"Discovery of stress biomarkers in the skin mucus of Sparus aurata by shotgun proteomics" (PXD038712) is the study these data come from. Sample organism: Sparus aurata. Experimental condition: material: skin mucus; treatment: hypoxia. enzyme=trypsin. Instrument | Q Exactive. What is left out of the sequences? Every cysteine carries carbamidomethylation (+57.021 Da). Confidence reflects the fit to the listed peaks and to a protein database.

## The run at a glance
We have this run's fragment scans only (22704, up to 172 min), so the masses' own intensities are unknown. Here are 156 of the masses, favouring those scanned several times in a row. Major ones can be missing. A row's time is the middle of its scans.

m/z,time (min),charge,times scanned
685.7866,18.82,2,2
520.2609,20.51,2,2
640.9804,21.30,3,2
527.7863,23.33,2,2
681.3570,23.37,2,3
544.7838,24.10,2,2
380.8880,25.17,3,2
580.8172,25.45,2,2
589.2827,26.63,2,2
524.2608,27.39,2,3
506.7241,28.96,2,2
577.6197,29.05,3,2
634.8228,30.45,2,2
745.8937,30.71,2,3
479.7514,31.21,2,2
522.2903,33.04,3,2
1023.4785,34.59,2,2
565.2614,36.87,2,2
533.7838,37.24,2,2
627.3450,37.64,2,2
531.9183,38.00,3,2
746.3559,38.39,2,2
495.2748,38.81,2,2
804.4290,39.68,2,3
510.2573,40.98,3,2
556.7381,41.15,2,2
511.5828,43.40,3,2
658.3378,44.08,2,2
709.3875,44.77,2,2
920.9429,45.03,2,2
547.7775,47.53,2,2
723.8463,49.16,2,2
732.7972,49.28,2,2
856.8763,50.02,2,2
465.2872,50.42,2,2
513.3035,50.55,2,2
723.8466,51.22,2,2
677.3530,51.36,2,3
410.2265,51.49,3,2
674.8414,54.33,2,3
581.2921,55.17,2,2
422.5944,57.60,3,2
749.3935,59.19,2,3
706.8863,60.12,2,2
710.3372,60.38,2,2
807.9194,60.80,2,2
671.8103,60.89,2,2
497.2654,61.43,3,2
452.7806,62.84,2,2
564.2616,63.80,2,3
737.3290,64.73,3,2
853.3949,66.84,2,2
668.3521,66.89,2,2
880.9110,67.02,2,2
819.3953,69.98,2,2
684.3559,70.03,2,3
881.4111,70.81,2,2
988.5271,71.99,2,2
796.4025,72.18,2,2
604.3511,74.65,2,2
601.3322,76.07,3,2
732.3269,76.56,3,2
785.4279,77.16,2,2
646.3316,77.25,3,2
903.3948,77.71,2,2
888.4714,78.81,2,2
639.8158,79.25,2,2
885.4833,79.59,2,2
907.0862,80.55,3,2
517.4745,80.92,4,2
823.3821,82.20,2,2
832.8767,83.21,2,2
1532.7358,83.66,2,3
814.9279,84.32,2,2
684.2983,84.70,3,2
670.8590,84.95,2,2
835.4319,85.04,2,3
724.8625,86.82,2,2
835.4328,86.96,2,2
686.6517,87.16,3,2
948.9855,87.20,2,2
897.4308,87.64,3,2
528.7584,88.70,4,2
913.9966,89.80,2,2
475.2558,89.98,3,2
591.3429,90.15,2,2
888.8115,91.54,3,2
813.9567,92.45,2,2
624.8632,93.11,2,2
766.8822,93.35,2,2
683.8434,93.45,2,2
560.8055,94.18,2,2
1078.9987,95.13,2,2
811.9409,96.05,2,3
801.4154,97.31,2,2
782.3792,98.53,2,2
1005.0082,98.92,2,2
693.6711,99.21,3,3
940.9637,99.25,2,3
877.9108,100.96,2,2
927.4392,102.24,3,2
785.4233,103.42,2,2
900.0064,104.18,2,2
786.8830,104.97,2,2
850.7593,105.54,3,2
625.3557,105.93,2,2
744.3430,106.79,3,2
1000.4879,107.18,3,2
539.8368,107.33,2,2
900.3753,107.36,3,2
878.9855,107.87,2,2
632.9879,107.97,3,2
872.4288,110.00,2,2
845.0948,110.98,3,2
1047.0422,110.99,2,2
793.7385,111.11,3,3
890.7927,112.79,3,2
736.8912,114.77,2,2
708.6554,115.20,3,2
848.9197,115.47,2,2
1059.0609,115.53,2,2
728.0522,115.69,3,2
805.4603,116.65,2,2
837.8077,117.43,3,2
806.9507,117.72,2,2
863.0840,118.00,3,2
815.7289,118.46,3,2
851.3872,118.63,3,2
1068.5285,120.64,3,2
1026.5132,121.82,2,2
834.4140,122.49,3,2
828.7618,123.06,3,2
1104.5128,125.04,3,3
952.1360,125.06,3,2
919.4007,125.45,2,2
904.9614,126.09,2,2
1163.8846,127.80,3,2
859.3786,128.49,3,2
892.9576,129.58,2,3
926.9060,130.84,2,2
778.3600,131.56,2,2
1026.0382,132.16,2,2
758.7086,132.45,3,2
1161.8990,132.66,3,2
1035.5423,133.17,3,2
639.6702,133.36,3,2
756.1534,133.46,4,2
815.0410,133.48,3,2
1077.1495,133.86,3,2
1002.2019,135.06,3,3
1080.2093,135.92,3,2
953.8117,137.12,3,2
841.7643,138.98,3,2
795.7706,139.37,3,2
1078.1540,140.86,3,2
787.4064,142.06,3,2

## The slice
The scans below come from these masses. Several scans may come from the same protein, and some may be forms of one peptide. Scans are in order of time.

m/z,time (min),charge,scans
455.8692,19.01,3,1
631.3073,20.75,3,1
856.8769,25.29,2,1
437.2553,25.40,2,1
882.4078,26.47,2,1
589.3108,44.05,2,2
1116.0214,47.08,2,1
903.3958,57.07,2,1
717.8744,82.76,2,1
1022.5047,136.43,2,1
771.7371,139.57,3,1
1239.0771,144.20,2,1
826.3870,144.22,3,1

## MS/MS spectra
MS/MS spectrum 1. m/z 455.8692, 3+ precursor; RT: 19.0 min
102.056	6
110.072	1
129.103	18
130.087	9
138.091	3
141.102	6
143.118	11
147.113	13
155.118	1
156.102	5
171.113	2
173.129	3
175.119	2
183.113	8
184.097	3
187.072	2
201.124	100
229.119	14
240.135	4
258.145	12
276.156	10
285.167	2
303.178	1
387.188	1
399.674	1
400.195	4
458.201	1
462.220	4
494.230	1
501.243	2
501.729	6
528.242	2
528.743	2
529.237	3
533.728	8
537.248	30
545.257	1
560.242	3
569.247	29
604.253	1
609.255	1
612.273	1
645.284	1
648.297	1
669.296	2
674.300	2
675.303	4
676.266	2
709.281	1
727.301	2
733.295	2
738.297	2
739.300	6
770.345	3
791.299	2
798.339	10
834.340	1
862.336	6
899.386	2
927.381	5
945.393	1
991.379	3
Putative peptide: DLAGRDEM[+15.9949]GEEK (0.99)
From: Myosin-9 (MYH9, A0A671YF98)
Fragment ions: 147.11 [y1], 276.16 [y2], 462.22 [y4], 609.26 [y5], 738.30 [y6], 533.73 [y9++], 569.25 [y10++], 229.12 [b2], 129.10 [y1-H2O], 130.09 [y1-NH3], 258.15 [y2-H2O], 387.19 [y3-H2O], 545.26 [y5-CH4SO], 674.30 [y6-CH4SO], 501.73 [y9-CH4SO++], 537.25 [y10-CH4SO++], 560.24 [y10-H2O++], 201.12 [a2], 187.07 [GE internal], 285.17 [AGR internal], 400.20 [AGRD internal], 458.20 [GRDE internal], 102.06 [immonium E]

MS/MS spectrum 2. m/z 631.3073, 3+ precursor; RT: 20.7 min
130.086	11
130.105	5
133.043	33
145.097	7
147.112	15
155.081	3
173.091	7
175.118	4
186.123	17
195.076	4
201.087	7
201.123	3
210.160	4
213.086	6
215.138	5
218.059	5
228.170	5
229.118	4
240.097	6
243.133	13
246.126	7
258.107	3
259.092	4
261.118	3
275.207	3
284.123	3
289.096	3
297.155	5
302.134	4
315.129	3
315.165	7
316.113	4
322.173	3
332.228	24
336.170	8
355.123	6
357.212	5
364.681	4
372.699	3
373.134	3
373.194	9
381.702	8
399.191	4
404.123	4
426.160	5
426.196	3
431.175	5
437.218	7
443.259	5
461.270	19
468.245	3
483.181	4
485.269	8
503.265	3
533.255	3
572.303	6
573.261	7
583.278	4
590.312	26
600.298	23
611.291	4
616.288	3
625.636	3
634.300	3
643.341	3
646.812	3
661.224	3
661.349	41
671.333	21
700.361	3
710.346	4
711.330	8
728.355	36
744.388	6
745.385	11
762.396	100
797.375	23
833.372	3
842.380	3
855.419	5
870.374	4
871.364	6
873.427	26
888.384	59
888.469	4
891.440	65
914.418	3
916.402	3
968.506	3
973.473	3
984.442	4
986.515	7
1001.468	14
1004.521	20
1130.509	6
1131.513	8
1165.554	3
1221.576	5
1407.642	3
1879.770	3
Putative peptide: KVEQDAGCLETAEEGKK (0.99)
From: Myosin-9 (MYH9, A0A671YF98)
Fragment ions: 147.11 [y1], 275.21 [y2], 332.23 [y3], 461.27 [y4], 590.31 [y5], 661.35 [y6], 762.40 [y7], 381.70 [y7++], 891.44 [y8], 1004.52 [y9], 1221.58 [y11], 611.29 [y11++], 646.81 [y12++], 1407.64 [y13], 228.17 [b2], 357.21 [b3], 485.27 [b4], 600.30 [b5], 671.33 [b6], 336.17 [b6++], 728.36 [b7], 364.68 [b7++], 888.38 [b8], 1001.47 [b9], 1130.51 [b10], 616.29 [b11++], 130.09 [y1-NH3], 443.26 [y4-H2O], 572.30 [y5-H2O], 643.34 [y6-H2O], 322.17 [y6-H2O++], 744.39 [y7-H2O], 372.70 [y7-H2O++], 873.43 [y8-H2O], 437.22 [y8-H2O++], 986.52 [y9-H2O], 210.16 [b2-H2O], 468.25 [b4-NH3], 710.35 [b7-H2O], 711.33 [b7-NH3], 870.37 [b8-H2O], 871.36 [b8-NH3], 984.44 [b9-NH3], 700.36 [a7], 973.47 [a9], 145.10 [TA-CO internal], 155.08 [TA-H2O internal], 173.09 [TA internal], 186.12 [GK internal], 201.09 [AE internal], 201.12 [VE-CO internal], 215.14 [LE-CO internal], 218.06 [GC internal], 229.12 [VE internal], 240.10 [EQ-H2O internal], 243.13 [LE internal], 258.11 [EQ internal], 259.09 [EE internal], 284.12 [ETA-H2O internal], 289.10 [AGC internal], 297.16 [EGK-H2O internal], 302.13 [ETA internal], 315.13 [QDA internal], 315.17 [EGK internal], 316.11 [EEG internal], 355.12 [EQD-H2O internal], 373.13 [EQD internal], 404.12 [DAGC internal], 431.18 [ETAE internal], 133.04 [immonium C(cam)], 1131.51 [b10 iso1]

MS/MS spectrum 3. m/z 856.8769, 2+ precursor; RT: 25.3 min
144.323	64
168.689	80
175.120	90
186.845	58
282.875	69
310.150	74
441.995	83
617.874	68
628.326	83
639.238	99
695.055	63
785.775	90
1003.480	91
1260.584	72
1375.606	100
Putative peptide: [+42.0106]-ASHGEDAGAASVEQGER (0.90)
From: G-patch domain and KOW motifs-containing protein (gpkow, A0A671VZY2)
Fragment ions: 175.12 [y1], 1003.48 [y10], 1375.61 [y14], 639.24 [b6], 310.15 [a3]

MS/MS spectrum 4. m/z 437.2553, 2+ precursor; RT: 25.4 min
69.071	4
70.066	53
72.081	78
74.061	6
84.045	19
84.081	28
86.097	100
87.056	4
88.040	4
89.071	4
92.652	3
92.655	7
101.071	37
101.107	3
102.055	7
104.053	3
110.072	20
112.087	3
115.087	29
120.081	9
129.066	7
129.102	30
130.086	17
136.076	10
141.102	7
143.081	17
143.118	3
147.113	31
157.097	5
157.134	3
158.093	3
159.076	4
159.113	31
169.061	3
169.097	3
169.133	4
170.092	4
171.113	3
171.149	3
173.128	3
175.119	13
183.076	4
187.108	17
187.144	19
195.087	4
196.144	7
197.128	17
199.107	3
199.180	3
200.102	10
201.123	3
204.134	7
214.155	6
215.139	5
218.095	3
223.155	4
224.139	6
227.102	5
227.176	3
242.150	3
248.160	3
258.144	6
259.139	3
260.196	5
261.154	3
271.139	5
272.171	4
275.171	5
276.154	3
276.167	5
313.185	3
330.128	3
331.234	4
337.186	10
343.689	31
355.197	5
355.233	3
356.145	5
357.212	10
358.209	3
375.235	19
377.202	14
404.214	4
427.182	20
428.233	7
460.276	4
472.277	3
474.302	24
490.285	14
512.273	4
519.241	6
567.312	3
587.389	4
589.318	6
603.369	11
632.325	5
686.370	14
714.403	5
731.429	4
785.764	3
Putative peptide: AAQLLTEK (0.99)
From: Myosin-9 (MYH9, A0A671YF98)
Fragment ions: 147.11 [y1], 276.15 [y2], 377.20 [y3], 490.29 [y4], 603.37 [y5], 731.43 [y6], 143.08 [b2], 271.14 [b3], 129.10 [y1-H2O], 130.09 [y1-NH3], 258.14 [y2-H2O], 472.28 [y4-H2O], 714.40 [y6-NH3], 357.21 [y6-H2O++], 115.09 [a2], 313.19 [AQL internal], 355.23 [QLL internal], 74.06 [immonium T], 84.05 [immonium E-H2O], 84.08 [immonium K-NH3], 86.10 [immonium L/I], 101.07 [immonium Q], 101.11 [immonium K], 102.06 [immonium E]

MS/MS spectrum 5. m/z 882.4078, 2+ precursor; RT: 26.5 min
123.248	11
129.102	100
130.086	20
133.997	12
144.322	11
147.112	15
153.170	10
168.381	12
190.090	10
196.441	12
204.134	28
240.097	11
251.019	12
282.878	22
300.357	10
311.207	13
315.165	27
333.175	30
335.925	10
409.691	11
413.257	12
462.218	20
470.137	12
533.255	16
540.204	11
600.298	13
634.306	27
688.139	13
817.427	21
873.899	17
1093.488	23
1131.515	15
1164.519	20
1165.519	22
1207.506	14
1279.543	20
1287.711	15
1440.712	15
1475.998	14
Relative to scan 2, the neutral mass is about 128.10 Da lighter. The peaks in common include that scan's b5 and y1. Moved by the same mass: scan 2's y3 to 204.13 (y2 here), y4 to 333.18 (y3 here), y5 to 462.22 (y4 here), y6 to 533.26 (y5 here), y7 to 634.31 (y6 here).
Putative peptide: KVEQDAGCLETAEEGK (0.99)
From: Myosin-9 (MYH9, A0A671YF98)
Fragment ions: 147.11 [y1], 204.13 [y2], 333.18 [y3], 462.22 [y4], 533.26 [y5], 634.31 [y6], 1093.49 [y10], 1164.52 [y11], 1279.54 [y12], 600.30 [b5], 129.10 [y1-H2O], 130.09 [y1-NH3], 315.17 [y3-H2O], 873.90 [precursor-NH3++], 1165.52 [y11 iso1]

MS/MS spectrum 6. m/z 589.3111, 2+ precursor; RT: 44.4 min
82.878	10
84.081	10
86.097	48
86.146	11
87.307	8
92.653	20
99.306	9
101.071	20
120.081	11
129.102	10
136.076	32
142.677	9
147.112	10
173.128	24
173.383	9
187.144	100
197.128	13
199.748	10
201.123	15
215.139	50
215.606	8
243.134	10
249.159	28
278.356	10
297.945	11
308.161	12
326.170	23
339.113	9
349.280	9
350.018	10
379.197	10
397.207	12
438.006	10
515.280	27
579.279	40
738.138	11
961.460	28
Putative peptide: no confident match

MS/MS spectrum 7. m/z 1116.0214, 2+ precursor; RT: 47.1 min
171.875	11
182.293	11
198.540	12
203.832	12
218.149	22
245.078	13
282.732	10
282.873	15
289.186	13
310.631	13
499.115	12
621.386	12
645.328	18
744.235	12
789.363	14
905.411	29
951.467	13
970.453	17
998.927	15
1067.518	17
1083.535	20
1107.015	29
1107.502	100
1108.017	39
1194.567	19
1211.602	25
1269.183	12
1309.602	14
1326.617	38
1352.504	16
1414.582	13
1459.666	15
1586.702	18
Putative peptide: QAQLERDELQDEMNNQAAK (0.90)
From: Myosin-9 (MYH9, A0A671YF98)
Fragment ions: 218.15 [y2], 289.19 [y3], 645.33 [y6], 905.41 [y8], 970.45 [b8], 1083.54 [b9], 1211.60 [b10], 1326.62 [b11], 1586.70 [b13], 1194.57 [b10-NH3], 1309.60 [b11-NH3], 998.93 [b17-NH3++], 1107.02 [precursor-H2O++], 1107.50 [precursor-NH3++], 245.08 [DE internal]

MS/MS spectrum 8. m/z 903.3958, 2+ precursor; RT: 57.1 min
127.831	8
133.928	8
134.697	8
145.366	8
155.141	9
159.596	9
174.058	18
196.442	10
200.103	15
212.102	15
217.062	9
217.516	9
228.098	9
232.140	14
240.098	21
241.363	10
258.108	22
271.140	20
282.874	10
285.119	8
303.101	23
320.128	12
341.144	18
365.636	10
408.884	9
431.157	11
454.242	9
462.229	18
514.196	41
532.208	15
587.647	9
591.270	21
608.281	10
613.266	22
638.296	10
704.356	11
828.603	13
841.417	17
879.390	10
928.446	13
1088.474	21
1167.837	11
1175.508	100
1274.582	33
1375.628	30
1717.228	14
Putative peptide: [+42.0106]-MEQTVSCSHLETEGR (0.99)
From: B30.2/SPRY domain-containing protein (A0A671YXH8)
Fragment ions: 232.14 [y2], 462.23 [y4], 591.27 [y5], 704.36 [y6], 841.42 [y7], 928.45 [y8], 1088.47 [y9], 1175.51 [y10], 1274.58 [y11], 1375.63 [y12], 174.06 [b1], 303.10 [b2], 431.16 [b3], 532.21 [b4], 514.20 [b4-H2O], 613.27 [b5-H2O], 240.10 [EQ-H2O internal], 258.11 [EQ internal]

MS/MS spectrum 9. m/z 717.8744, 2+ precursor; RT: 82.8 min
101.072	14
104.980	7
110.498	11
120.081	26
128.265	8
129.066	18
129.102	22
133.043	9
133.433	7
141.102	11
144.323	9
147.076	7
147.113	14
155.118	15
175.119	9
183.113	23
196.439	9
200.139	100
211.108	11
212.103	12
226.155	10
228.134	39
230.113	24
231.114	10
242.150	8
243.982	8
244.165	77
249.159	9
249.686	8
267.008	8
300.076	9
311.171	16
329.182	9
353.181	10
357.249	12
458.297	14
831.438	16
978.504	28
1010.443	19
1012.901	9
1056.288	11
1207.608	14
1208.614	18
Putative peptide: NLTQFNMQTLPK (0.99)
From: Eukaryotic translation initiation factor 3 subunit D (EIF3D, A0A671Z0K2)
Fragment ions: 147.11 [y1], 244.17 [y2], 357.25 [y3], 458.30 [y4], 831.44 [y7], 978.50 [y8], 1207.61 [y10], 228.13 [b2], 329.18 [b3], 129.10 [y1-H2O], 226.16 [y2-H2O], 211.11 [b2-NH3], 311.17 [b3-H2O], 200.14 [a2], 212.10 [TQ-H2O internal], 230.11 [TQ internal], 101.07 [immonium Q], 120.08 [immonium F], 1208.61 [y10 iso1]

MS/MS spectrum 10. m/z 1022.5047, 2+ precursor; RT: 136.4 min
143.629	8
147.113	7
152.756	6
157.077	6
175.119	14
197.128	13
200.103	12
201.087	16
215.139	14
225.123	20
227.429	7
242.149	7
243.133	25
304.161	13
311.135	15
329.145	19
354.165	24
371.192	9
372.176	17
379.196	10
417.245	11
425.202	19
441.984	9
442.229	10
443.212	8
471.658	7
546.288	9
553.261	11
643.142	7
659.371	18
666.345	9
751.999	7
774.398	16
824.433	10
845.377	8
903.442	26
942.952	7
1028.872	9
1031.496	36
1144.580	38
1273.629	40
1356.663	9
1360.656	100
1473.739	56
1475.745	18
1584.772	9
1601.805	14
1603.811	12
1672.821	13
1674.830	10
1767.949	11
Putative peptide: ELEAQLSELQEDLELER (0.99)
From: Myosin-9 (MYH9, A0A671YF98)
Fragment ions: 175.12 [y1], 304.16 [y2], 417.25 [y3], 546.29 [y4], 659.37 [y5], 774.40 [y6], 903.44 [y7], 1031.50 [y8], 1144.58 [y9], 1273.63 [y10], 1360.66 [y11], 1473.74 [y12], 1601.81 [y13], 243.13 [b2], 372.18 [b3], 443.21 [b4], 1584.77 [y13-NH3], 225.12 [b2-H2O], 354.17 [b3-H2O], 425.20 [b4-H2O], 553.26 [b5-H2O], 666.35 [b6-H2O], 215.14 [a2], 200.10 [AQ internal], 201.09 [EA internal], 242.15 [QL internal], 311.14 [EAQ-H2O internal], 329.15 [EAQ internal], 371.19 [ELQ internal], 442.23 [LEAQ internal]

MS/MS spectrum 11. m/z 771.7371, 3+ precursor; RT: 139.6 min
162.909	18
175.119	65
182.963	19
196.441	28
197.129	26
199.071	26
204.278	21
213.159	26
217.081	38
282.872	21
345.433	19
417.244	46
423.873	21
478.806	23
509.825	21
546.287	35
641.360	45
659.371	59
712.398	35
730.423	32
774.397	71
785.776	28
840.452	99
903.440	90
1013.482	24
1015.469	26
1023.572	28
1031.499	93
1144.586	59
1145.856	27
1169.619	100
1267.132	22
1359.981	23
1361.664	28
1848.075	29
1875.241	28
Compared with scan 10, this peptide measures about 269.19 Da heavier. The peaks in common include that scan's y1, y3, y4, y5, y6, y7, y8 and y9. Moved by the same mass: that scan's b3 to 641.36 (b5 here), b4 to 712.40 (b6 here).
Putative peptide: IRELEAQLSELQEDLELER (0.99)
From: Myosin-9 (MYH9, A0A671YF98)
Fragment ions: 175.12 [y1], 417.24 [y3], 546.29 [y4], 659.37 [y5], 774.40 [y6], 903.44 [y7], 1031.50 [y8], 1144.59 [y9], 641.36 [b5], 712.40 [b6], 840.45 [b7], 1169.62 [b10], 1013.48 [y8-H2O], 199.07 [SE-H2O internal], 217.08 [SE internal]

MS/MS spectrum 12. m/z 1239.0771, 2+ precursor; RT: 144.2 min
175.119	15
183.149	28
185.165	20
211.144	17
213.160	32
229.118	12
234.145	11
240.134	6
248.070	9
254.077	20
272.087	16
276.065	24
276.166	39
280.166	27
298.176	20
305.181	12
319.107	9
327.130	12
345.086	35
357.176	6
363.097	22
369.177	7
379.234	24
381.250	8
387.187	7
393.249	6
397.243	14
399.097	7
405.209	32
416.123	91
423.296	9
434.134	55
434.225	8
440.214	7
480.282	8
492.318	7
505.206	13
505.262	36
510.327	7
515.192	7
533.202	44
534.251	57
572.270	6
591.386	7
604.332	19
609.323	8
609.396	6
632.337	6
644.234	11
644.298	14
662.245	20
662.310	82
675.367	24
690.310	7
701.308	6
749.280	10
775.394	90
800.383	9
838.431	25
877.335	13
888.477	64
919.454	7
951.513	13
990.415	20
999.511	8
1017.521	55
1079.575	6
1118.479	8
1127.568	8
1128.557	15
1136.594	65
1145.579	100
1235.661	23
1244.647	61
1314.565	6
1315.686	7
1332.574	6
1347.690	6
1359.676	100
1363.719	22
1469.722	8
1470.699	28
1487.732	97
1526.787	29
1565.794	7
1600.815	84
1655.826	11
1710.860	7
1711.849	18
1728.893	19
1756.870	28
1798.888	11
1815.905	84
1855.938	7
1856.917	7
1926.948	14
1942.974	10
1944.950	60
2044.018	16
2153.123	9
Putative peptide: DCSAVESQLQDVQELLQEETR (0.99)
From: Myosin-9 (MYH9, A0A671YF98)
Fragment ions: 175.12 [y1], 276.17 [y2], 405.21 [y3], 534.25 [y4], 662.31 [y5], 775.39 [y6], 888.48 [y7], 1017.52 [y8], 1145.58 [y9], 1244.65 [y10], 1359.68 [y11], 1487.73 [y12], 1600.82 [y13], 1815.91 [y15], 1944.95 [y16], 2044.02 [y17], 276.07 [b2], 363.10 [b3], 434.13 [b4], 533.20 [b5], 662.25 [b6], 749.28 [b7], 877.34 [b8], 990.42 [b9], 1118.48 [b10], 1332.57 [b12], 644.30 [y5-H2O], 999.51 [y8-H2O], 1127.57 [y9-H2O], 1128.56 [y9-NH3], 1469.72 [y12-H2O], 1470.70 [y12-NH3], 1710.86 [y14-H2O], 1711.85 [y14-NH3], 1798.89 [y15-NH3], 1926.95 [y16-H2O], 345.09 [b3-H2O], 416.12 [b4-H2O], 515.19 [b5-H2O], 644.23 [b6-H2O], 1314.57 [b12-H2O], 248.07 [a2], 505.21 [a5], 229.12 [VE internal], 319.11 [CSA internal], 357.18 [LQD internal], 387.19 [SAVE internal]

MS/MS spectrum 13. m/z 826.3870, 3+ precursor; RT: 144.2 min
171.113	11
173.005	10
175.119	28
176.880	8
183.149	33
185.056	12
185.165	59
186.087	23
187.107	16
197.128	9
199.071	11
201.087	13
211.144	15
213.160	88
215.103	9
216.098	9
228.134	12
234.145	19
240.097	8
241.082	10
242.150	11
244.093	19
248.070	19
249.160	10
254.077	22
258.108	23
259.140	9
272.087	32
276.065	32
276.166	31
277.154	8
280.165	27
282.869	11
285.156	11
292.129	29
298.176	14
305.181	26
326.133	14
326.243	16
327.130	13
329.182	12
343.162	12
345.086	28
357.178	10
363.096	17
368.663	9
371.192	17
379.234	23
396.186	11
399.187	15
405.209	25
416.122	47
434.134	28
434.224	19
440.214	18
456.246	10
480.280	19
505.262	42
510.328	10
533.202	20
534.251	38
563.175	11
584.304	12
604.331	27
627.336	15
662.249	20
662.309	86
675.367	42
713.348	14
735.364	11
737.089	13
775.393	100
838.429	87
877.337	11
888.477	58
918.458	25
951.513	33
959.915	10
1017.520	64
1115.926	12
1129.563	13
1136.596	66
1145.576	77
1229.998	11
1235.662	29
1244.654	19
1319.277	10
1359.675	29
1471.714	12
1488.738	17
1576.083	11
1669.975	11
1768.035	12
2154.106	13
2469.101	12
Same neutral mass as scan 12, at another charge and at about the same time. Recurring here: scan 12's y4, y5, y6, y7, y8, y9, y10 and y11.
Putative peptide: DCSAVESQLQDVQELLQEETR (0.99)
From: Myosin-9 (MYH9, A0A671YF98)
Fragment ions: 175.12 [y1], 276.17 [y2], 405.21 [y3], 534.25 [y4], 662.31 [y5], 775.39 [y6], 888.48 [y7], 1017.52 [y8], 1145.58 [y9], 1244.65 [y10], 1359.68 [y11], 276.07 [b2], 363.10 [b3], 434.13 [b4], 533.20 [b5], 662.25 [b6], 877.34 [b8], 259.14 [y2-NH3], 735.36 [y12-H2O++], 345.09 [b3-H2O], 416.12 [b4-H2O], 248.07 [a2], 329.18 [SQL internal], 343.16 [QDV internal], 357.18 [LQD internal], 371.19 [QEL internal], 456.25 [LQDV internal]

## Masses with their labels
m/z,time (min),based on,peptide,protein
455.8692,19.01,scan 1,DLAGRDEM[+15.9949]GEEK,MYH9
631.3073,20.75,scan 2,KVEQDAGCLETAEEGKK,MYH9
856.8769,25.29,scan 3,[+42.0106]-ASHGEDAGAASVEQGER,gpkow
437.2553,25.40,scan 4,AAQLLTEK,MYH9
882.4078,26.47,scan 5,KVEQDAGCLETAEEGK,MYH9
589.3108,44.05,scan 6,unknown,-
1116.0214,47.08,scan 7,QAQLERDELQDEMNNQAAK,MYH9
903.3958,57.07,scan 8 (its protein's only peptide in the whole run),[+42.0106]-MEQTVSCSHLETEGR,B30.2/SPRY domain-containing protein (A0A671YXH8) (rests on one peptide)
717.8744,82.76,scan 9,NLTQFNMQTLPK,EIF3D
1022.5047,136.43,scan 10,ELEAQLSELQEDLELER,MYH9
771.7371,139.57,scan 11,IRELEAQLSELQEDLELER,MYH9
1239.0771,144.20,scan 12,DCSAVESQLQDVQELLQEETR,MYH9
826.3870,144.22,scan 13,DCSAVESQLQDVQELLQEETR,MYH9

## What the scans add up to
- Scans 1, 2, 4, 5, 7, 10, 11, 12 and 13: 8 peptides of Myosin-9 (MYH9, A0A671YF98). These scans cover residues 940-947, 1110-1128, 1306-1326, 1376-1392, 1576-1587 and 1702-1720 of its 1961 residues.